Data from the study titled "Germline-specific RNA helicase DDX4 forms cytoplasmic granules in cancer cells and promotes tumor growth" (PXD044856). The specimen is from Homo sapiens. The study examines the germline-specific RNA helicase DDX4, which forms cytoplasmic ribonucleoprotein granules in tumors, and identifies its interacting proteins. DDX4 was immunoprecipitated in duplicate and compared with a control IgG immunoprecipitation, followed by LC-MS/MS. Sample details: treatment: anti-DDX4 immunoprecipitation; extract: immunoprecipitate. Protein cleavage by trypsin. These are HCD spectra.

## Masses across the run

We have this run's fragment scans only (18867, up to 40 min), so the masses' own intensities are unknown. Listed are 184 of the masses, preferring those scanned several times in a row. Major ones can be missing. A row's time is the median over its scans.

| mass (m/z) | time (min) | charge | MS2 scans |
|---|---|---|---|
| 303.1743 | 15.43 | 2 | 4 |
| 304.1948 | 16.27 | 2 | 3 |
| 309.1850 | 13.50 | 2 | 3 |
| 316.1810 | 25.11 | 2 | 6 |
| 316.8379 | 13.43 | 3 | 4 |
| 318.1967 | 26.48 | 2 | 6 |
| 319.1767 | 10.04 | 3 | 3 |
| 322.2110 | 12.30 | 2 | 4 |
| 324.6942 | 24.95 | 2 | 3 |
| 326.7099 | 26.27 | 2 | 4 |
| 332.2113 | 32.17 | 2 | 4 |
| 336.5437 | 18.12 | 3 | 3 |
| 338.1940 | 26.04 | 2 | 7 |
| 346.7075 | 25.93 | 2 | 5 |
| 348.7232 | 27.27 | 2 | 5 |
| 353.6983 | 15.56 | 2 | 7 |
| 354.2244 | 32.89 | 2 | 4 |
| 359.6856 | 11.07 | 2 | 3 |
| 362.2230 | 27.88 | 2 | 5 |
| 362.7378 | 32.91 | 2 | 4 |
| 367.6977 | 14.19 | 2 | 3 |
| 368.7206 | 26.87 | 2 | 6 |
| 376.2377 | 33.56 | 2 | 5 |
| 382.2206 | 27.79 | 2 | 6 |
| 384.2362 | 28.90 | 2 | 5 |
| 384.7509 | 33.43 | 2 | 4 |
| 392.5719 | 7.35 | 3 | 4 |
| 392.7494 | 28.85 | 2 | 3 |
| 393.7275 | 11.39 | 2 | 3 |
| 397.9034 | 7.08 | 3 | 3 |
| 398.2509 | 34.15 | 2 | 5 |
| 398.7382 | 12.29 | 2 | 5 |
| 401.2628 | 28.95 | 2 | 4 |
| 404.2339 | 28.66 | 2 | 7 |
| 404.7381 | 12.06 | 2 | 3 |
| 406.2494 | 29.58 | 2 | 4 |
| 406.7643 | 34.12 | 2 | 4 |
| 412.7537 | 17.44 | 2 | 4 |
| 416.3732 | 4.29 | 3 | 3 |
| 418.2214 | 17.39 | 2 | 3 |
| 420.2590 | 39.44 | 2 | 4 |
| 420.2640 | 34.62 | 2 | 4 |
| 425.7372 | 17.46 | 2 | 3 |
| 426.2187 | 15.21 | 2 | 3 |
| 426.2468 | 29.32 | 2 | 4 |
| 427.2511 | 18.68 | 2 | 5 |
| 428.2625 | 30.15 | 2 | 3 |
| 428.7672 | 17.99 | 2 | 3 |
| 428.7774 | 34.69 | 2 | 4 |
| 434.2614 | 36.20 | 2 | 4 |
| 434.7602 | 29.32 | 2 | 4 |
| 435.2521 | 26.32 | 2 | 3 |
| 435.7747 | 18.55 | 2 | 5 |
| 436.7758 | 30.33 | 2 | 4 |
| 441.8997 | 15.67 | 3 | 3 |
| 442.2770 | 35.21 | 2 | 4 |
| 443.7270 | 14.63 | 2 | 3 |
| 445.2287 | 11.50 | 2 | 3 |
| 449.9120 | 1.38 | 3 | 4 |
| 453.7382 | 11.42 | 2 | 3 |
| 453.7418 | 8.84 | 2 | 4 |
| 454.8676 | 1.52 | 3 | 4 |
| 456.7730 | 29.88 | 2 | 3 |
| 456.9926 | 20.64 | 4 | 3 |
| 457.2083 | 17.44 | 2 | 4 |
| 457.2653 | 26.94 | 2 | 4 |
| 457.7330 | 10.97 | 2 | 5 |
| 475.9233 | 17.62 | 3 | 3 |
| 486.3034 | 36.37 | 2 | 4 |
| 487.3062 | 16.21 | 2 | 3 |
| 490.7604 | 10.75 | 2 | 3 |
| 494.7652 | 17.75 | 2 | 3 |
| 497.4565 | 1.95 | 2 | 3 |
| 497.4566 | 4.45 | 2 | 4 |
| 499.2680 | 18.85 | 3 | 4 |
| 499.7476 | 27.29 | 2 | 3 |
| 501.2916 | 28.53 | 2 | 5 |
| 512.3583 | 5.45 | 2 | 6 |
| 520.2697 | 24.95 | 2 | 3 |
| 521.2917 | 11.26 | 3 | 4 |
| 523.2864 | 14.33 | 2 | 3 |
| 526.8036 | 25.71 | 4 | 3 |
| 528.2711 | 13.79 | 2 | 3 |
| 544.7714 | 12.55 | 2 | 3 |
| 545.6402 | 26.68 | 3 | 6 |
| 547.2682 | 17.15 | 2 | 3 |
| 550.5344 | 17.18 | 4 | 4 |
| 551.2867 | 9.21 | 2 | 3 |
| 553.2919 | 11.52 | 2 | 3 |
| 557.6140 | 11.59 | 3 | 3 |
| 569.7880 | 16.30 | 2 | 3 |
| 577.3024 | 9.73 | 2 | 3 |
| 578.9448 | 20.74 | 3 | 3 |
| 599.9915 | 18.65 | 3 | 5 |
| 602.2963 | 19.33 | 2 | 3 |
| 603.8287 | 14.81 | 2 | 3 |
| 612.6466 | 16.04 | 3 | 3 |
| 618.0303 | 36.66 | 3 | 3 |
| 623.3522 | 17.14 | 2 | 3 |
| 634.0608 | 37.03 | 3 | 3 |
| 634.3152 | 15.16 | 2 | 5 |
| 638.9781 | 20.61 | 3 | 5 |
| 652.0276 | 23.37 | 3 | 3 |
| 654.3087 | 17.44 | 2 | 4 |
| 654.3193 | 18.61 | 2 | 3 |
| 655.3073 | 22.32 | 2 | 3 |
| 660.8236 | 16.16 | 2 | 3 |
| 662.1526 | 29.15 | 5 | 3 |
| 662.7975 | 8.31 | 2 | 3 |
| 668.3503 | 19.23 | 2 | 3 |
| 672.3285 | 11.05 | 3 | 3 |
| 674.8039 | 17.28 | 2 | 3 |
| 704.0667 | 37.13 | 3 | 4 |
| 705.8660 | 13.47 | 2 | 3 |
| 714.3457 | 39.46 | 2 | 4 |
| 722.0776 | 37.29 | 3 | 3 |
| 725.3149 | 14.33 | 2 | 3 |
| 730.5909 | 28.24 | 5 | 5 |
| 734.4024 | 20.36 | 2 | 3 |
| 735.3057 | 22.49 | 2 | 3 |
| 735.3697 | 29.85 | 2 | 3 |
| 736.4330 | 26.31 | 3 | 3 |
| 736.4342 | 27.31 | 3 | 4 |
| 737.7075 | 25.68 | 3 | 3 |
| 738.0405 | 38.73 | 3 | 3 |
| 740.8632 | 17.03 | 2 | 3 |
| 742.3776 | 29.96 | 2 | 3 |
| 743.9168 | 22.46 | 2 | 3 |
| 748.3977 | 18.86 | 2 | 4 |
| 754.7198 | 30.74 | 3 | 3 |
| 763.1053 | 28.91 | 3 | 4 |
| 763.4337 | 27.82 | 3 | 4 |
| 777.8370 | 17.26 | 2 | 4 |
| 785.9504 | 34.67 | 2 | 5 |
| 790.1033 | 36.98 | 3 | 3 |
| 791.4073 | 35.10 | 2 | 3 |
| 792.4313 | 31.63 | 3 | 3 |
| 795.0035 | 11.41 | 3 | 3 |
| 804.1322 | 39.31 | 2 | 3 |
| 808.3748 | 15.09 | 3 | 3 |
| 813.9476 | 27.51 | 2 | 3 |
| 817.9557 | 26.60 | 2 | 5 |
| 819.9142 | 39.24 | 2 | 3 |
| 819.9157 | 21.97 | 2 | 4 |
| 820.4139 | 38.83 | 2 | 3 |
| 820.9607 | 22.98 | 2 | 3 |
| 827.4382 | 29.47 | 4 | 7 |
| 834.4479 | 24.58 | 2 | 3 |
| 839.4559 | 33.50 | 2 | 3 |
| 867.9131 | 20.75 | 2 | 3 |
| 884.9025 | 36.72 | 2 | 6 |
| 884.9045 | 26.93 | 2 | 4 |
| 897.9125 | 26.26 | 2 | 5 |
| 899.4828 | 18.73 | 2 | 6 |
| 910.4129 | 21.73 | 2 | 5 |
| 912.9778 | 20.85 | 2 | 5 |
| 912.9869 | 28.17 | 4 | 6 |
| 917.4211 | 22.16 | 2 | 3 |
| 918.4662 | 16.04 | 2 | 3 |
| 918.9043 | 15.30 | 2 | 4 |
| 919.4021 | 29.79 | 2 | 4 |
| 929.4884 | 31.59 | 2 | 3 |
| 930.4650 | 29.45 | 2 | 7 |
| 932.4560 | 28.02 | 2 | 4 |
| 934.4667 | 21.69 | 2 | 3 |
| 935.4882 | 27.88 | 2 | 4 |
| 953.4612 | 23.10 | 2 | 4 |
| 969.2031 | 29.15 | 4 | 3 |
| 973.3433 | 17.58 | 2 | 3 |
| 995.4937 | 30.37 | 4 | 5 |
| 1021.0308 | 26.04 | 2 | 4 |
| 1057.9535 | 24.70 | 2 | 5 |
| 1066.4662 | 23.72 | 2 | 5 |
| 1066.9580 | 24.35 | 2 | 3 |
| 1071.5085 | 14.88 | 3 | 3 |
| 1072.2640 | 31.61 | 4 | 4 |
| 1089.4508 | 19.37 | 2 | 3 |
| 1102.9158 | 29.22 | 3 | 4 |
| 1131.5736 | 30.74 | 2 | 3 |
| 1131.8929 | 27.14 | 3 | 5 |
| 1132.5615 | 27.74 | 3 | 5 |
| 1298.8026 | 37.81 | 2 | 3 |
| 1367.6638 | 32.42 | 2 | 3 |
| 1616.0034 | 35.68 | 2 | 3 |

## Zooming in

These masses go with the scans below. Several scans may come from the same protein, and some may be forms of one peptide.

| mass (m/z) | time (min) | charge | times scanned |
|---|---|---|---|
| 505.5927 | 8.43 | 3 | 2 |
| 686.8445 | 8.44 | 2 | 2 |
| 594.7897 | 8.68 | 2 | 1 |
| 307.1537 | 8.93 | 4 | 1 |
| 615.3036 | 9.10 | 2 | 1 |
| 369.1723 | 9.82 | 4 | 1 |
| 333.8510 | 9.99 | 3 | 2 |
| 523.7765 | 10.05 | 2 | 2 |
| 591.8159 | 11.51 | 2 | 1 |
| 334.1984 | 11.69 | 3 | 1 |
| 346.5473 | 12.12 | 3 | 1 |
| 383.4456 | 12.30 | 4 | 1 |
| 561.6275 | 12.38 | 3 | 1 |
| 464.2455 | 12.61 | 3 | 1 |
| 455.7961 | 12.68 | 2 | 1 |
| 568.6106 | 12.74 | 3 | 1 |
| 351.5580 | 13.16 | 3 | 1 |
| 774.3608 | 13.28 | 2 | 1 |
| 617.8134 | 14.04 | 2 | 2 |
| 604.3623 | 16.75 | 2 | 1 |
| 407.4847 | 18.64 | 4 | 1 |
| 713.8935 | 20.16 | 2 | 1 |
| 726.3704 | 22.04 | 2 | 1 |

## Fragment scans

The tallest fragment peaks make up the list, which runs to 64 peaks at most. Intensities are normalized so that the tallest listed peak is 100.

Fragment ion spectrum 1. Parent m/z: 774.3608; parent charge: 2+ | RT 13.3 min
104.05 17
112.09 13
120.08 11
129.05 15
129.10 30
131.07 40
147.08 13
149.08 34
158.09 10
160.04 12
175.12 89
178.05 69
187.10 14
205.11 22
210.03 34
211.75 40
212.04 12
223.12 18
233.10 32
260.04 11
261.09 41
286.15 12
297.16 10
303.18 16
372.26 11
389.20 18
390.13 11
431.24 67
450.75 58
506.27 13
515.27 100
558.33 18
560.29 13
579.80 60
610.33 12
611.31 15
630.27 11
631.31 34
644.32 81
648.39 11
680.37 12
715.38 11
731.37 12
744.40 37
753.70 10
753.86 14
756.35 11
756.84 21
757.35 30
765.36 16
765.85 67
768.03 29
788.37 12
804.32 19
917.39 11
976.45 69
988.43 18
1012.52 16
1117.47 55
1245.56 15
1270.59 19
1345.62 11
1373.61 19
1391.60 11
Peptide: MEEEERLAEQQR
Reliability: 99%
Runners-up: none
From: Plectin (PLEC, Q15149)
Ion assignments: 104.05 imm. M; 112.09 imm. R-17; 158.09 y1-17; 175.12 y1; 233.10 a2; 261.09 b2; 286.15 y2-17; 303.18 y2; 390.13 b3; 431.24 y3; 450.75 y7(2+); 506.27 y8-18(2+); 515.27 y8(2+); 560.29 y4; 579.80 y9(2+); 631.31 y5; 644.32 y10(2+); 744.40 y6; 765.36 prec-18(2+); 765.85 prec-17(2+); 804.32 b6; 988.43 b8; 1012.52 y8-17; 1117.47 b9; 1245.56 b10; 1270.59 y10-17; 1373.61 b11

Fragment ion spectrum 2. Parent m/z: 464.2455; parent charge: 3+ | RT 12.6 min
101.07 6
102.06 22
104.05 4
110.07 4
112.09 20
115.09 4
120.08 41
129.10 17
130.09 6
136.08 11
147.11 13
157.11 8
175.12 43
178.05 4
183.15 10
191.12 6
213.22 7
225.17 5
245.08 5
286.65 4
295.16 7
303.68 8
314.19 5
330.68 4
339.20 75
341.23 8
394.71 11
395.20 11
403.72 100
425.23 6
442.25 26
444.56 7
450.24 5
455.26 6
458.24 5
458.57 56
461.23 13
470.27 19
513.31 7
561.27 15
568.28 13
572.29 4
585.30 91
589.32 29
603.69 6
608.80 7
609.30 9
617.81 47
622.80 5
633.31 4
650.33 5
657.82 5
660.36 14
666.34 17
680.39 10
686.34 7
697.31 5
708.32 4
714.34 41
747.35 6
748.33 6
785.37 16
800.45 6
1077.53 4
Peptide: RLAEDEAFQRR
Reliability: 99%
Runners-up: none
From: Plectin (PLEC, Q15149)
Ion assignments: 101.07 imm. Q; 102.06 imm. E; 112.09 imm. R-17; 120.08 imm. F; 157.11 y1-18; 175.12 y1; 245.08 internal ED; 295.16 y4-17(2+); 303.68 y4(2+); 314.19 y2-17; 330.68 y5-17(2+); 339.20 y5(2+); 341.23 b3; 394.71 y6-18(2+); 395.20 y6-17(2+); 403.72 y6(2+); 442.25 y3-17; 458.24 prec-18(3+); 458.57 prec-17(3+); 461.23 y7(2+); 470.27 b4; 561.27 y9(2+); 568.28 b5-17; 585.30 b5; 589.32 y4-17; 608.80 b10(2+); 609.30 y10-17(2+); 617.81 y10(2+); 660.36 y5-17; 686.34 a6; 697.31 b6-17; 714.34 b6; 785.37 b7

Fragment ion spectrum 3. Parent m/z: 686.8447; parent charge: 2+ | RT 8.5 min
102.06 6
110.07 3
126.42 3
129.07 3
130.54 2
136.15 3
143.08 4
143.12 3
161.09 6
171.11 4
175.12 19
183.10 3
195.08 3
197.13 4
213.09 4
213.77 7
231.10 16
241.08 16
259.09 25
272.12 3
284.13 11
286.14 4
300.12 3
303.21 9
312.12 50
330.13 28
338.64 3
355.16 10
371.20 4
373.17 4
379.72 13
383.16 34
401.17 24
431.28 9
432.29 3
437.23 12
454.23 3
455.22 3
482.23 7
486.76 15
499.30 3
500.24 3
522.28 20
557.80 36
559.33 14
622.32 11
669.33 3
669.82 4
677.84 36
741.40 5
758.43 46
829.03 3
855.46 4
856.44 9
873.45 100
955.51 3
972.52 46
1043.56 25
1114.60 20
Peptide: EEAAVDAQQQKR
Reliability: 99%
Runners-up: none
From: Plectin (PLEC, Q15149)
Ion assignments: 102.06 a1; 143.08 internal AA; 143.12 internal AV-28; 171.11 internal AV; 175.12 y1; 231.10 a2; 241.08 b2-18; 259.09 b2; 272.12 internal EAA; 286.14 internal AVD; 303.21 y2; 312.12 b3-18; 330.13 b3; 371.20 internal EAAV; 373.17 a4; 379.72 y6(2+); 383.16 b4-18; 401.17 b4; 431.28 y3; 437.23 y7(2+); 482.23 b5-18; 486.76 y8(2+); 500.24 b5; 522.28 y9(2+); 557.80 y10(2+); 559.33 y4; 622.32 y11(2+); 677.84 prec-18(2+); 741.40 y6-17; 758.43 y6; 856.44 y7-17; 873.45 y7; 972.52 y8; 1043.56 y9; 1114.60 y10

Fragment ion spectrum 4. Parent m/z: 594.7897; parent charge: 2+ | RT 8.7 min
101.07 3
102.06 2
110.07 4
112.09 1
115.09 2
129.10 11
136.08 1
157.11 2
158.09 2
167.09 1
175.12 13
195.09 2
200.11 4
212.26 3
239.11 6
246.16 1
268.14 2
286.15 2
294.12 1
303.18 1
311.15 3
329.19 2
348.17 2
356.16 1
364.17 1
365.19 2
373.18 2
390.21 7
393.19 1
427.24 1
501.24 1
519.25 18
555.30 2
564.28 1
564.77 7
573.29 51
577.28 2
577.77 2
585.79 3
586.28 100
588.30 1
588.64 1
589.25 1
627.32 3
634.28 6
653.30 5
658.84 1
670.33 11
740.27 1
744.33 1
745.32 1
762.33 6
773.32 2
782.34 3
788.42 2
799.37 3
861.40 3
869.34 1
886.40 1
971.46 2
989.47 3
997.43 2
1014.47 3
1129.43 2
Peptide: (carb)-RQVQDESQR
Reliability: 85%
Runners-up: other (confidence 15%)
From: Plectin (PLEC, Q15149)
Ion assignments: 101.07 imm. Q; 102.06 imm. E; 112.09 imm. R-17; 157.11 y1-18; 158.09 y1-17; 175.12 y1; 200.11 b1; 286.15 y2-17; 303.18 y2; 311.15 b2-17; 373.18 y3-17; 390.21 y3; 427.24 b3; 501.24 y4-18; 519.25 y4; 555.30 b4; 585.79 prec-18(2+); 586.28 prec-17(2+); 634.28 y5; 653.30 b5-17; 670.33 b5; 744.33 y6-18; 745.32 y6-17; 762.33 y6; 782.34 b6-17; 799.37 b6; 861.40 y7; 886.40 b7; 971.46 y8-18; 989.47 y8; 997.43 b8-17; 1014.47 b8

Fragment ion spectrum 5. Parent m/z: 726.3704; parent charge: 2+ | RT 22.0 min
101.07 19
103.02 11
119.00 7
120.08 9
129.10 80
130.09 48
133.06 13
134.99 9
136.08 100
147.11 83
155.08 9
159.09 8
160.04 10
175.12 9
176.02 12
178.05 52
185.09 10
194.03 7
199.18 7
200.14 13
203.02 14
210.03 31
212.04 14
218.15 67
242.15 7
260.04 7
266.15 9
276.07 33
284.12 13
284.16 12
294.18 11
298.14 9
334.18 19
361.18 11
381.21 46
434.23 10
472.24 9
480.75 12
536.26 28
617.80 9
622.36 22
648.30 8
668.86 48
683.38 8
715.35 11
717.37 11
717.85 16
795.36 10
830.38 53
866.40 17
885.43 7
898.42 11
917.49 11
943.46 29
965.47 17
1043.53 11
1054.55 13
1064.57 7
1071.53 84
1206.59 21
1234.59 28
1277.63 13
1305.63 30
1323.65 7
Peptide: DC(cam)LGRLDLQYAK
Reliability: 98%
Runners-up: none
From: Plectin (PLEC, Q15149)
Ion assignments: 101.07 imm. Q; 129.10 y1-18; 130.09 y1-17; 136.08 imm. Y; 147.11 y1; 200.14 y2-18; 218.15 y2; 242.15 internal LQ; 276.07 b2; 381.21 y3; 472.24 b8(2+); 536.26 b9(2+); 617.80 b10(2+); 622.36 y5; 668.86 y11(2+); 715.35 b6; 717.37 prec-18(2+); 717.85 prec-17(2+); 830.38 b7; 943.46 b8; 1043.53 a9; 1071.53 b9; 1234.59 b10; 1277.63 a11; 1305.63 b11
Another precursor seems to contribute: TTPSVVAFTADGER/2 at m/z 725.86, with 175.12 y1; 361.18 y3; 648.30 y6; 795.36 y7; 866.40 y8; 965.47 y9

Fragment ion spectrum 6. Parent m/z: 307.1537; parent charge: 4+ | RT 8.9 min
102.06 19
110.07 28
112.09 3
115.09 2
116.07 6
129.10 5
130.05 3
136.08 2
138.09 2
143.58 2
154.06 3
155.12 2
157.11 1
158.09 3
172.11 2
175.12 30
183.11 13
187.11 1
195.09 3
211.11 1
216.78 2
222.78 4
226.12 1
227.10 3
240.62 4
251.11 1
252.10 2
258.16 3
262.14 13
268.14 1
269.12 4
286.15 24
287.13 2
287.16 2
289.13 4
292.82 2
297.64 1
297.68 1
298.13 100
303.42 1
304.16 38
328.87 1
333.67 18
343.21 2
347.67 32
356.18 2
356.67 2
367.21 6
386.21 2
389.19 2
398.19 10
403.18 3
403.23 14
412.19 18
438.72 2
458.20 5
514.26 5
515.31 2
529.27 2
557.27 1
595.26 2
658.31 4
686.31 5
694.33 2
Peptide: HGERDVEVER
Reliability: 99%
Runners-up: none
From: Plectin (PLEC, Q15149)
Ion assignments: 102.06 imm. E; 110.07 imm. H; 112.09 imm. R-17; 143.58 y2-18(2+); 157.11 y1-18; 158.09 y1-17; 175.12 y1; 195.09 b2; 240.62 b4(2+); 286.15 y2-18; 289.13 b5-18(2+); 298.13 b5(2+); 304.16 y2; 347.67 b6(2+); 403.18 b7-18(2+); 403.23 y3; 412.19 b7(2+); 458.20 internal GERD; 514.26 y4-18; 595.26 b5; 694.33 b6

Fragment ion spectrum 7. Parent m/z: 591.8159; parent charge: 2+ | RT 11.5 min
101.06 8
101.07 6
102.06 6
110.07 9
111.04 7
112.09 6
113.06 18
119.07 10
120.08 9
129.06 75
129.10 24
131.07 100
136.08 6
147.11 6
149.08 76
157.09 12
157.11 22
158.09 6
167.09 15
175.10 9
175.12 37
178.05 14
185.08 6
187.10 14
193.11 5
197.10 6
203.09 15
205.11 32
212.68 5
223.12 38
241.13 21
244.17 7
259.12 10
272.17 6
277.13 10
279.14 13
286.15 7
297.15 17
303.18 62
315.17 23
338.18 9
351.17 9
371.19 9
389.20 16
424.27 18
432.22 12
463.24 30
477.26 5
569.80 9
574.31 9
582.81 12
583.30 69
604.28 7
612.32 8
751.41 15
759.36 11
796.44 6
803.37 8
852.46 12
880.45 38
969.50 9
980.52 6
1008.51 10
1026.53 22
Peptide: RGPLPTEEQR
Reliability: 99%
Runners-up: none
From: Plectin (PLEC, Q15149)
Ion assignments: 101.07 imm. Q; 102.06 imm. E; 112.09 imm. R-17; 157.11 y1-18; 158.09 y1-17; 175.12 y1; 197.10 b2-17; 286.15 y2-17; 303.18 y2; 424.27 b4; 432.22 y3; 582.81 prec-18(2+); 583.30 prec-17(2+); 751.41 b7; 759.36 y6; 880.45 b8; 969.50 y8; 980.52 a9; 1008.51 b9; 1026.53 y9

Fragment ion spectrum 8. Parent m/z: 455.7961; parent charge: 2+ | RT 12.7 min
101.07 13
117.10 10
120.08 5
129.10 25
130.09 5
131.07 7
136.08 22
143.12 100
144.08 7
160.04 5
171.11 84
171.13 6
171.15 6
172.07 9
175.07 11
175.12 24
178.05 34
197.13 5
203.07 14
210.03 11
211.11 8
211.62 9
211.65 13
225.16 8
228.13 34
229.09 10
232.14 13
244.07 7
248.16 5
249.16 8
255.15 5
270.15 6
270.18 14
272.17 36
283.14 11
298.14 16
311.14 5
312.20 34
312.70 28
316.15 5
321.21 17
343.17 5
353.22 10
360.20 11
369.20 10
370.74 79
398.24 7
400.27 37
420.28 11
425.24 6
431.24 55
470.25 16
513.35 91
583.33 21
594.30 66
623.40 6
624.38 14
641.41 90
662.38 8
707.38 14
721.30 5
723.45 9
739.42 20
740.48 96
Peptide: AVVQLKPR
Reliability: 99%
Runners-up: none
From: Plectin (PLEC, Q15149)
Ion assignments: 101.07 imm. Q; 143.12 a2; 171.11 b2; 175.12 y1; 228.13 internal VQ; 255.15 y2-17; 270.18 b3; 272.17 y2; 312.70 y5-17(2+); 321.21 y5(2+); 370.74 y6(2+); 398.24 b4; 400.27 y3; 420.28 y7(2+); 513.35 y4; 624.38 y5-17; 641.41 y5; 723.45 y6-17; 740.48 y6

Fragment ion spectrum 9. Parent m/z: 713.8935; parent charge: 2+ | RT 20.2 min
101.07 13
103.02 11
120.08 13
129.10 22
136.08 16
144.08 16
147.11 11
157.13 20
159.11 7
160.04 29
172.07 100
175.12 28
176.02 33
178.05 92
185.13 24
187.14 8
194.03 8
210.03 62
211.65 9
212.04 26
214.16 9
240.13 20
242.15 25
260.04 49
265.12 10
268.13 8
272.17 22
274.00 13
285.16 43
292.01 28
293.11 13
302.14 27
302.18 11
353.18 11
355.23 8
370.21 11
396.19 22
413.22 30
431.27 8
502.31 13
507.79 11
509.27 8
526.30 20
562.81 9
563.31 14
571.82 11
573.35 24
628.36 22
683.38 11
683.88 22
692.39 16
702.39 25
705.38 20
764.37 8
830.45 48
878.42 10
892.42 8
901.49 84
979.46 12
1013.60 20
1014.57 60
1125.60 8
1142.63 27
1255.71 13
Peptide: (carb)-QLQLAQEAAQKR
Reliability: 85%
Runners-up: other (confidence 15%)
From: Plectin (PLEC, Q15149)
Ion assignments: 101.07 imm. Q; 144.08 a1; 157.13 internal LA-28; 172.07 b1; 175.12 y1; 185.13 internal LA; 214.16 internal LQ-28; 242.15 internal LQ; 268.13 b2-17; 285.16 b2; 355.23 internal LQL; 396.19 b3-17; 413.22 b3; 431.27 y3; 502.31 y4; 507.79 y9(2+); 509.27 b4-17; 526.30 b4; 562.81 y10-18(2+); 563.31 y10-17(2+); 571.82 y10(2+); 573.35 y5; 628.36 y11(2+); 702.39 y6; 705.38 prec-17(2+); 830.45 y7; 901.49 y8; 1014.57 y9; 1125.60 y10-17; 1142.63 y10; 1255.71 y11

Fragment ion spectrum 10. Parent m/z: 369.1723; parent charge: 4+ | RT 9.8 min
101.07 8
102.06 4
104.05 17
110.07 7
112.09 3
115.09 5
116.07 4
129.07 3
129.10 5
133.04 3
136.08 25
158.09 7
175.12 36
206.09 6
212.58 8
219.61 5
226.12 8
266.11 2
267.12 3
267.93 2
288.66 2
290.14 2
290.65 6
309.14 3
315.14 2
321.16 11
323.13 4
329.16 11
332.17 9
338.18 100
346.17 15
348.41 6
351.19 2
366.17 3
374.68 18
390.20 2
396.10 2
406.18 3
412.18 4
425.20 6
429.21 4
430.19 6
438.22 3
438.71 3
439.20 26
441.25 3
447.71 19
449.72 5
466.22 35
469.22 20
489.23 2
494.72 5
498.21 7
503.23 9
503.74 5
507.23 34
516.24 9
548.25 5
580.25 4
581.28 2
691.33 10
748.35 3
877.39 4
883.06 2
Peptide: DGRHPQGEQMYR
Reliability: 99%
Runners-up: none
From: Plectin (PLEC, Q15149)
Ion assignments: 101.07 imm. Q; 102.06 imm. E; 104.05 imm. M; 110.07 imm. H; 112.09 imm. R-17; 136.08 imm. Y; 158.09 y1-17; 175.12 y1; 226.12 internal PQ; 321.16 y2-17; 329.16 b3; 338.18 y2; 346.17 b6(2+); 366.17 b7-17(2+); 374.68 b7(2+); 412.18 internal PQGE; 430.19 b8-18(2+); 438.22 a4; 439.20 b8(2+); 466.22 b4; 469.22 y3; 494.72 b9-17(2+); 503.23 b9(2+); 580.25 y4-17; 691.33 b6; 748.35 b7; 877.39 b8

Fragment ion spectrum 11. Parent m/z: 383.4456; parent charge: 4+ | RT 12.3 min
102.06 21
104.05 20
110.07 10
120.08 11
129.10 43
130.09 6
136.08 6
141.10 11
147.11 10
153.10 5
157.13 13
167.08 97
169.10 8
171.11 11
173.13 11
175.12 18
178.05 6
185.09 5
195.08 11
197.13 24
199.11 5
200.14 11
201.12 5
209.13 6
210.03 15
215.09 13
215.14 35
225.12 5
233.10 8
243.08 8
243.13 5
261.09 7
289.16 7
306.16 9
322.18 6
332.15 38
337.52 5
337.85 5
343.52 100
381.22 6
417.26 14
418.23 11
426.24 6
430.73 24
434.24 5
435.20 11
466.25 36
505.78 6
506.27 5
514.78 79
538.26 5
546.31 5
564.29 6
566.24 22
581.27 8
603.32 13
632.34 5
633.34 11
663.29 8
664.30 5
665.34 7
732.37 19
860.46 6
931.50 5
Peptide: EMELPAKEADKNR
Reliability: 99%
Runners-up: none
From: Plectin (PLEC, Q15149)
Ion assignments: 102.06 a1; 104.05 imm. M; 141.10 internal PA-28; 169.10 internal PA; 175.12 y1; 200.14 internal AK; 209.13 y3(2+); 215.14 internal EL-28; 225.12 internal EL-18; 233.10 a2; 243.08 b2-18; 243.13 internal EL; 261.09 b2; 289.16 y2; 343.52 y9(3+); 381.22 y10(3+); 417.26 y3; 426.24 internal PAKE; 430.73 y7(2+); 466.25 y8(2+); 505.78 y9-18(2+); 506.27 y9-17(2+); 514.78 y9(2+); 603.32 y5; 732.37 y6; 860.46 y7; 931.50 y8

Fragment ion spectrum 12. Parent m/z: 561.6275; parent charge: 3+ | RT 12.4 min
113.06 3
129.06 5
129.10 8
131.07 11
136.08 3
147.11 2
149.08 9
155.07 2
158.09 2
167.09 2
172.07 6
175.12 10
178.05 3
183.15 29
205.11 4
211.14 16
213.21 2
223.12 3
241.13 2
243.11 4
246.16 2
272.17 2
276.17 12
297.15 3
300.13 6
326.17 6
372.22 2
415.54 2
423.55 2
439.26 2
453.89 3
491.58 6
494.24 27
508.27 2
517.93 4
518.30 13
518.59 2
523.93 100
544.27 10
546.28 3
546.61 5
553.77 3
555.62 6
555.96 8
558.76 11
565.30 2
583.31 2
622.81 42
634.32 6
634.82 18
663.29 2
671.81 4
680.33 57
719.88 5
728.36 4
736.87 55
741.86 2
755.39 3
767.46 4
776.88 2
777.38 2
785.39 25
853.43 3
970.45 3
Peptide: LPLDKEPAREC(cam)AQR
Reliability: 99%
Runners-up: none
From: Plectin (PLEC, Q15149)
Ion assignments: 158.09 y1-17; 175.12 y1; 183.15 a2; 211.14 b2; 326.17 internal PLD; 439.26 b4; 453.89 y11(3+); 491.58 y12(3+); 494.24 y8(2+); 523.93 y13(3+); 555.62 prec-18(3+); 555.96 prec-17(3+); 558.76 y9(2+); 583.31 internal PLDKE; 622.81 y10(2+); 663.29 y5; 671.81 y11-17(2+); 680.33 y11(2+); 728.36 y12-17(2+); 736.87 y12(2+); 776.88 y13-17(2+); 777.38 y13-17(2+)+i; 785.39 y13(2+); 970.45 y8-17

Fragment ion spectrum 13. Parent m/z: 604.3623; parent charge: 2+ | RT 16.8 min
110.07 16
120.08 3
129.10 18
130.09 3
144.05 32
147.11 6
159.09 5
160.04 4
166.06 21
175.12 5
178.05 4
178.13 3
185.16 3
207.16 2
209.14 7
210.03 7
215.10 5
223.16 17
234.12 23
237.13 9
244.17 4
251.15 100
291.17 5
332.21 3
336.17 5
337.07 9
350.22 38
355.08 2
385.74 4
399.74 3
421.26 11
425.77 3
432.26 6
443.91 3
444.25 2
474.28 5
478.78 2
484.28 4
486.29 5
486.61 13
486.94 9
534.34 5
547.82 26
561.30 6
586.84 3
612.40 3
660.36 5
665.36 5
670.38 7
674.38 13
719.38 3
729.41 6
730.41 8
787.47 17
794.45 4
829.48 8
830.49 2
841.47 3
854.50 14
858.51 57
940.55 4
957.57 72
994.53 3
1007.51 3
Peptide: LHVAILEREK
Reliability: 99%
Runners-up: none
From: Plectin (PLEC, Q15149)
Ion assignments: 110.07 imm. H; 129.10 y1-18; 130.09 y1-17; 147.11 y1; 209.14 internal HV-28; 223.16 a2; 237.13 internal HV; 251.15 b2; 332.21 b3-18; 350.22 b3; 421.26 b4; 432.26 y3; 534.34 b5; 547.82 y9(2+); 561.30 y4; 674.38 y5; 787.47 y6; 841.47 y7-17; 858.51 y7; 940.55 y8-17; 957.57 y8

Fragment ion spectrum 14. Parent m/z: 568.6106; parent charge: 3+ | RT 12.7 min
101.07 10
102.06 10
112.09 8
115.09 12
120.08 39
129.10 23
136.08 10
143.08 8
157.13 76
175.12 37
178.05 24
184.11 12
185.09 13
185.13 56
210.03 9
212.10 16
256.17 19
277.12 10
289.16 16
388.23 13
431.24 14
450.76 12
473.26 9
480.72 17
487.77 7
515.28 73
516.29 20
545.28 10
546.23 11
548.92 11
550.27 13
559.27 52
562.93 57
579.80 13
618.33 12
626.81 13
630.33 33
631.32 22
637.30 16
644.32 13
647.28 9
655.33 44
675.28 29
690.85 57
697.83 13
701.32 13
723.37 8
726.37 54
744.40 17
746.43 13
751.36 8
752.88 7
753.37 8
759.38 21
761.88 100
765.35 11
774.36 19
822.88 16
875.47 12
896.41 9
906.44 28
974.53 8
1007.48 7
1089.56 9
Relative to scan 1, the neutral mass is about 156.10 Da heavier. The peaks in common include scan 1's y1, y3, y5, y6, y7(2+), y8(2+), y9(2+) and y10(2+). Shifted by that mass: scan 1's b3 to 546.23 (b4 here).
Peptide: RMEEEERLAEQQR
Reliability: 99%
Runners-up: none
From: Plectin (PLEC, Q15149)
Ion assignments: 101.07 imm. Q; 102.06 imm. E; 112.09 imm. R-17; 175.12 y1; 431.24 y3; 450.76 y7(2+); 480.72 b7(2+); 515.28 y8(2+); 546.23 b4; 562.93 prec-17(3+); 579.80 y9(2+); 631.32 y5; 637.30 b10(2+); 644.32 y10(2+); 647.28 a5; 675.28 b5; 701.32 b11(2+); 744.40 y6; 765.35 b12(2+); 774.36 y12(2+)

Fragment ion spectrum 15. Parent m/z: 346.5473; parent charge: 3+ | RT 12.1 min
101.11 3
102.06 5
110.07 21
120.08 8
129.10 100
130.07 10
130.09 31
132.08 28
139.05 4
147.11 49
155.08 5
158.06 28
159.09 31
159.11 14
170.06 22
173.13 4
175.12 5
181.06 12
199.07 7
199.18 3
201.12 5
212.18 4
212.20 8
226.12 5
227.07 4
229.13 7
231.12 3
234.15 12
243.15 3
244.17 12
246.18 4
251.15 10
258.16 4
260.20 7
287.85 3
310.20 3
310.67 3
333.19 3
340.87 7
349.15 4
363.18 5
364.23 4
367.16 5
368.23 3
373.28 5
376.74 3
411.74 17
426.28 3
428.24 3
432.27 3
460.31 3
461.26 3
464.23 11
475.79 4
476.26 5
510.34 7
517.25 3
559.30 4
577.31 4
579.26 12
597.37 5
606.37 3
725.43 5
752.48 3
Peptide: WVNKHLIK
Reliability: 99%
Runners-up: none
From: Plectin (PLEC, Q15149)
Ion assignments: 101.11 imm. K; 110.07 imm. H; 129.10 y1-18; 130.09 y1-17; 147.11 y1; 159.09 imm. W; 258.16 a2; 260.20 y2; 340.87 prec-17(3+); 364.23 internal HLI; 368.23 y6-17(2+); 373.28 y3; 376.74 y6(2+); 426.28 y7(2+); 510.34 y4; 752.48 y6

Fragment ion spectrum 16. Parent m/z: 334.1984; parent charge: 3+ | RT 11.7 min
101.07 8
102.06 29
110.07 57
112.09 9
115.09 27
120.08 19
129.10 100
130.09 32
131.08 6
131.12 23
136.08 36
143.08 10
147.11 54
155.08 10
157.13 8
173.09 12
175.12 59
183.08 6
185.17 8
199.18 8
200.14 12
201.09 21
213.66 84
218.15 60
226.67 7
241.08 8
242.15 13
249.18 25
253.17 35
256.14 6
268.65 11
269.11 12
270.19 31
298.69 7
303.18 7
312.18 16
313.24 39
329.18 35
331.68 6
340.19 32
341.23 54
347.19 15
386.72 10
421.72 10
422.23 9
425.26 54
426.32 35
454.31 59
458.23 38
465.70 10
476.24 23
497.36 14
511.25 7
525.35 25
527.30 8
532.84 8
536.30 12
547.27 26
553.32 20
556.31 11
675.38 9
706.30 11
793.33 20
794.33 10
Peptide: LRALAEEAK
Reliability: 99%
Runners-up: none
From: Plectin (PLEC, Q15149)
Ion assignments: 102.06 imm. E; 112.09 imm. R-17; 129.10 y1-18; 130.09 y1-17; 147.11 y1; 200.14 y2-18; 218.15 y2; 253.17 b2-17; 270.19 b2; 313.24 a3; 329.18 y3-18; 341.23 b3; 347.19 y3; 426.32 a4; 454.31 b4; 458.23 y4-18; 476.24 y4; 497.36 a5; 525.35 b5; 547.27 y5

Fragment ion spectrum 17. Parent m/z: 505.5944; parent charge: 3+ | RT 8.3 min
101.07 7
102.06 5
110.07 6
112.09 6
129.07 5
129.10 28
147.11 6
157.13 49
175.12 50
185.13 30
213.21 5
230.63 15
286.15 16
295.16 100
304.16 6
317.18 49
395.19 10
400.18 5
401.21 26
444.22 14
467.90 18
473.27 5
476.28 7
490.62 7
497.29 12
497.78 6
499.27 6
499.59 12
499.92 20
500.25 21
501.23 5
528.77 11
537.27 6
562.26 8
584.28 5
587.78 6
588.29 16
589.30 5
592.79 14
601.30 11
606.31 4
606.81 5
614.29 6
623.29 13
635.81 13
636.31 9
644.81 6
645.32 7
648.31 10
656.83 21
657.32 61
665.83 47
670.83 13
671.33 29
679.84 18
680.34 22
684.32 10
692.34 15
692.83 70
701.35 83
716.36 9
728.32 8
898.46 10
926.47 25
Peptide: LAEQQRAEERER
Reliability: 99%
Runners-up: none
From: Plectin (PLEC, Q15149)
Ion assignments: 101.07 imm. Q; 102.06 imm. E; 112.09 imm. R-17; 157.13 a2; 175.12 y1; 185.13 b2; 230.63 y3(2+); 286.15 y2-18; 295.16 y4(2+); 304.16 y2; 395.19 y6(2+); 401.21 y9(3+); 444.22 y10(3+); 467.90 y11(3+); 499.59 prec-18(3+); 499.92 prec-17(3+); 500.25 prec-17(3+)+i; 528.77 y8-17(2+); 537.27 y8(2+); 589.30 y4; 592.79 y9-17(2+); 601.30 y9(2+); 606.31 b10(2+); 606.81 b10(2+)+i; 657.32 y10-17(2+); 665.83 y10(2+); 670.83 b11(2+); 692.34 y11-18(2+); 692.83 y11-17(2+); 701.35 y11(2+); 926.47 b8

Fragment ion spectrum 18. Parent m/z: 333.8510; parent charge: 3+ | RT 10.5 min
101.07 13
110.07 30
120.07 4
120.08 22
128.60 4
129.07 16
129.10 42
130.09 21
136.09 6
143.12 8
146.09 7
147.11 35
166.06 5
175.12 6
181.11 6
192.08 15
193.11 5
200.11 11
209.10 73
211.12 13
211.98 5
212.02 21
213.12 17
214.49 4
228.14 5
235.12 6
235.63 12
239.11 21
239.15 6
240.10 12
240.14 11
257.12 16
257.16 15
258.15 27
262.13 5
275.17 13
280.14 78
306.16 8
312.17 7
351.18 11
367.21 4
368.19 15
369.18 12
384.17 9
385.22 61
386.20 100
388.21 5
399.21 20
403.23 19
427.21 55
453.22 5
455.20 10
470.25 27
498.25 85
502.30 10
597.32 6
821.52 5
Peptide: AHAFAVQQK
Reliability: 99%
Runners-up: none
From: Plectin (PLEC, Q15149)
Ion assignments: 101.07 imm. Q; 110.07 imm. H; 120.08 imm. F; 129.10 y1-18; 130.09 y1-17; 147.11 y1; 181.11 a2; 209.10 b2; 228.14 internal VQ; 257.12 internal QQ; 257.16 y2-18; 258.15 y2-17; 262.13 b3-18; 275.17 y2; 280.14 b3; 385.22 y3-18; 386.20 y3-17; 399.21 a4; 403.23 y3; 427.21 b4; 470.25 a5; 498.25 b5; 502.30 y4; 597.32 b6

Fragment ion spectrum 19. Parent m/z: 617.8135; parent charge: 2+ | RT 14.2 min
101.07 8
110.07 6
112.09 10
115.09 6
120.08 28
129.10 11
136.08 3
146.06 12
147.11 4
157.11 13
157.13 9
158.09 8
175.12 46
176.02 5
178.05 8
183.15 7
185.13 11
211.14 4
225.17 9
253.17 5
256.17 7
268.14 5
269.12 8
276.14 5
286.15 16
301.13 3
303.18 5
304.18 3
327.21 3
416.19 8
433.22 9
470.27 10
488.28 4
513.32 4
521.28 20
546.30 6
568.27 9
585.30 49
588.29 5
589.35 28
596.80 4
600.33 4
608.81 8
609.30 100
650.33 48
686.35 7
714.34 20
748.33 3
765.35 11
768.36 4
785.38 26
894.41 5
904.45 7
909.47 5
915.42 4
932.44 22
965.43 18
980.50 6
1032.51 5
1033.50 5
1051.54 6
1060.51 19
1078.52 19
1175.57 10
Relative to scan 2, the neutral mass is about 156.10 Da lighter. The peaks in common include that scan's b4, b5, b6, b7 and y1.
Peptide: RLAEDEAFQR
Reliability: 99%
Runners-up: none
From: Plectin (PLEC, Q15149)
Ion assignments: 101.07 imm. Q; 112.09 imm. R-17; 120.08 imm. F; 157.11 y1-18; 157.13 internal LA-28; 158.09 y1-17; 175.12 y1; 185.13 internal LA; 253.17 b2-17; 276.14 internal FQ; 286.15 y2-17; 303.18 y2; 433.22 y3-17; 470.27 b4; 521.28 y4; 568.27 b5-17; 585.30 b5; 608.81 prec-18(2+); 609.30 prec-17(2+); 650.33 y5; 686.35 a6; 714.34 b6; 748.33 y6-17; 765.35 y6; 768.36 b7-17; 785.38 b7; 904.45 a8; 915.42 b8-17; 932.44 b8; 965.43 y8; 1032.51 a9; 1060.51 b9; 1078.52 y9

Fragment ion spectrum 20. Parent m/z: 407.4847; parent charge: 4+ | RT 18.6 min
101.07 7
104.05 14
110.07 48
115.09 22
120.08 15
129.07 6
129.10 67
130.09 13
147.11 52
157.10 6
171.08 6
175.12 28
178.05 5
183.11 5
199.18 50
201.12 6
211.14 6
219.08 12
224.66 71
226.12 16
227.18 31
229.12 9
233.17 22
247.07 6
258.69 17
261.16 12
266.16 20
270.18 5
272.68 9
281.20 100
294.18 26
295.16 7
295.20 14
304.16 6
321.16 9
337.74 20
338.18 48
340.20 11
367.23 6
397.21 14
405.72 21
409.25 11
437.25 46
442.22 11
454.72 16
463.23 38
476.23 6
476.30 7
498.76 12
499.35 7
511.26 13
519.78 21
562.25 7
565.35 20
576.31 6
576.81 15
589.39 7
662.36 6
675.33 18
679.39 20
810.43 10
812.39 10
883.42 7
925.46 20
Peptide: HKPLLIDMNKVYR
Reliability: 99%
Runners-up: none
From: Plectin (PLEC, Q15149)
Ion assignments: 104.05 imm. M; 110.07 imm. H; 175.12 y1; 266.16 b2; 295.20 b5(2+); 321.16 y2-17; 338.18 y2; 340.20 y5(2+); 397.21 y6-17(2+); 405.72 y6(2+); 409.25 b7(2+); 437.25 y3; 454.72 y7-17(2+); 463.23 y7(2+); 476.30 b4; 511.26 y8-17(2+); 519.78 y8(2+); 565.35 y4; 576.31 y9(2+); 589.39 b5; 662.36 y5-17; 679.39 y5; 810.43 y6; 925.46 y7

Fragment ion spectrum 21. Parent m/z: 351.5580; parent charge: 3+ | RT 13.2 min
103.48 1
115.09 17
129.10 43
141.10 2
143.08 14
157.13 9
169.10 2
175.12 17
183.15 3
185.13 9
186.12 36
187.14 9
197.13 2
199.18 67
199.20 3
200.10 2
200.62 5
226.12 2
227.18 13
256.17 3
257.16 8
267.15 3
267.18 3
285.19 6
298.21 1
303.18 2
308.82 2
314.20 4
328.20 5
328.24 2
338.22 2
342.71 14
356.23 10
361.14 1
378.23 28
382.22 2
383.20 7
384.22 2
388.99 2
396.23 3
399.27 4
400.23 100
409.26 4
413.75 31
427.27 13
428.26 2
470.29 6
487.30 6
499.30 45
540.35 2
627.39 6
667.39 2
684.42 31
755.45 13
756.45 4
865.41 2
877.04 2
Peptide: LLAAGKVPQR
Reliability: 99%
Runners-up: none
From: Plectin (PLEC, Q15149)
Ion assignments: 115.09 internal AA-28; 143.08 internal AA; 157.13 internal LA-28; 175.12 y1; 185.13 internal LA; 186.12 internal GK; 197.13 internal VP; 199.18 a2; 200.10 internal AAG; 200.62 y3(2+); 226.12 internal PQ; 227.18 b2; 256.17 internal LAA; 257.16 internal AGK; 285.19 internal GKV; 298.21 b3; 303.18 y2; 314.20 y5(2+); 328.20 internal AAGK; 342.71 y6(2+); 356.23 internal AGKV; 378.23 y7(2+); 382.22 y3-18; 383.20 y3-17; 400.23 y3; 413.75 y8(2+); 470.29 y9(2+); 499.30 y4; 627.39 y5; 667.39 y6-17; 684.42 y6; 755.45 y7

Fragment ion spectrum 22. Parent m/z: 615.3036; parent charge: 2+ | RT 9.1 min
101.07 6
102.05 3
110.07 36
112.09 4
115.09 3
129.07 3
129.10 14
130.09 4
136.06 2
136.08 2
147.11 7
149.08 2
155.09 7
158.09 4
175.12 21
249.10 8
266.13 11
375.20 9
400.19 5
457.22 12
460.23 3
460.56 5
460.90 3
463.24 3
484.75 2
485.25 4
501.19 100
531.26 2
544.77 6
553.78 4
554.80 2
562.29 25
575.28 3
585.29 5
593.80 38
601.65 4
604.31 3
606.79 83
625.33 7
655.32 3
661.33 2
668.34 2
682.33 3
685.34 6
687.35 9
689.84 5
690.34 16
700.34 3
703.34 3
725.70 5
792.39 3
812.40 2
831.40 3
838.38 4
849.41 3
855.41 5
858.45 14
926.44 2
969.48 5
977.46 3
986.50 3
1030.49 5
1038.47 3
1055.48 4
Peptide: (carb)-RAQQQAEAER
Reliability: 70%
Runners-up: other (confidence 30%)
From: Plectin (PLEC, Q15149), if the peptide is right
Ion assignments: 101.07 imm. Q; 102.05 imm. E; 112.09 imm. R-17; 158.09 y1-17; 175.12 y1; 375.20 y3; 575.28 y5; 606.79 prec-17(2+); 703.34 y6; 831.40 y7; 838.38 b7-17; 855.41 b7; 926.44 b8; 1030.49 y9; 1038.47 b9-17

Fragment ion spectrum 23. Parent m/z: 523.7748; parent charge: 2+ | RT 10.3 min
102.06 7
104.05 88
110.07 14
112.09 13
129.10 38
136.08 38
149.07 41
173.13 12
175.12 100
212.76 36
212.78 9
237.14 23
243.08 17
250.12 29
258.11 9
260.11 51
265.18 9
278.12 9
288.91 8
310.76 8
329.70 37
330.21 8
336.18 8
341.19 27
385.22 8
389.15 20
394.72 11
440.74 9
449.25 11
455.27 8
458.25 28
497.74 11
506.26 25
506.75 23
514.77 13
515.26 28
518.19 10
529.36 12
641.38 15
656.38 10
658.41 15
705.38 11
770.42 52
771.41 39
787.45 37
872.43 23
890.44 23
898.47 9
Peptide: MQEEVVRR
Reliability: 99%
Runners-up: none
From: Plectin (PLEC, Q15149)
Ion assignments: 102.06 imm. E; 104.05 imm. M; 112.09 imm. R-17; 175.12 y1; 243.08 b2-17; 258.11 internal QE; 260.11 b2; 265.18 y4(2+); 329.70 y5(2+); 385.22 y6-18(2+); 389.15 b3; 449.25 y7-18(2+); 458.25 y7(2+); 514.77 prec-18(2+); 515.26 prec-17(2+); 518.19 b4; 529.36 y4; 641.38 y5-17; 658.41 y5; 770.42 y6-17; 787.45 y6; 872.43 b7; 898.47 y7-17

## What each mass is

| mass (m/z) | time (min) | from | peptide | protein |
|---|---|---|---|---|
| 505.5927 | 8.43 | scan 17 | LAEQQRAEERER | PLEC |
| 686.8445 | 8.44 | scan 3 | EEAAVDAQQQKR | PLEC |
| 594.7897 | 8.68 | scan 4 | (carb)-RQVQDESQR | PLEC |
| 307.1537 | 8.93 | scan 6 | HGERDVEVER | PLEC |
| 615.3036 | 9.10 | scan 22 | (carb)-RAQQQAEAER (uncertain) | PLEC, if the peptide is right |
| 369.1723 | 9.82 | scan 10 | DGRHPQGEQMYR | PLEC |
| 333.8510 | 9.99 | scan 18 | AHAFAVQQK | PLEC |
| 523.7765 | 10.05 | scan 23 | MQEEVVRR | PLEC |
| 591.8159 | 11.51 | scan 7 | RGPLPTEEQR | PLEC |
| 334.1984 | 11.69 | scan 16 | LRALAEEAK | PLEC |
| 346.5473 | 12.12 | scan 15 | WVNKHLIK | PLEC |
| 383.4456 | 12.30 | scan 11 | EMELPAKEADKNR | PLEC |
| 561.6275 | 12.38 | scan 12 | LPLDKEPAREC(cam)AQR | PLEC |
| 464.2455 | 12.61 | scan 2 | RLAEDEAFQRR | PLEC |
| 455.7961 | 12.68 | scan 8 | AVVQLKPR | PLEC |
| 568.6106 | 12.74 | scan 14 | RMEEEERLAEQQR | PLEC |
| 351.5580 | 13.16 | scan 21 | LLAAGKVPQR | PLEC |
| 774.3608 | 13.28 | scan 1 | MEEEERLAEQQR | PLEC |
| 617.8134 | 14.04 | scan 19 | RLAEDEAFQR | PLEC |
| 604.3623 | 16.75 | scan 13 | LHVAILEREK | PLEC |
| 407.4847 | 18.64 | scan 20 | HKPLLIDMNKVYR | PLEC |
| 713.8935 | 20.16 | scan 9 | (carb)-QLQLAQEAAQKR | PLEC |
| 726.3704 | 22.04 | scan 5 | DC(cam)LGRLDLQYAK | PLEC |

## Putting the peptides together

- Scans 1, 2, 3, 4, 5, 6, 7, 8, 9, 10, 11, 12, 13, 14, 15, 16, 17, 18, 19, 20, 21 and 23: 22 peptides of Plectin (PLEC, Q15149). These scans cover residues 129-138, 188-195, 337-349, 463-475, 510-519, 562-571, 598-609, 729-740, 927-934, 1146-1159, 1304-1313, 1480-1498, 1534-1553, 1638-1646, 1943-1951, 2005-2015, 2172-2183 and 2190-2198 of its 4684 residues. Scan 22 may belong here too.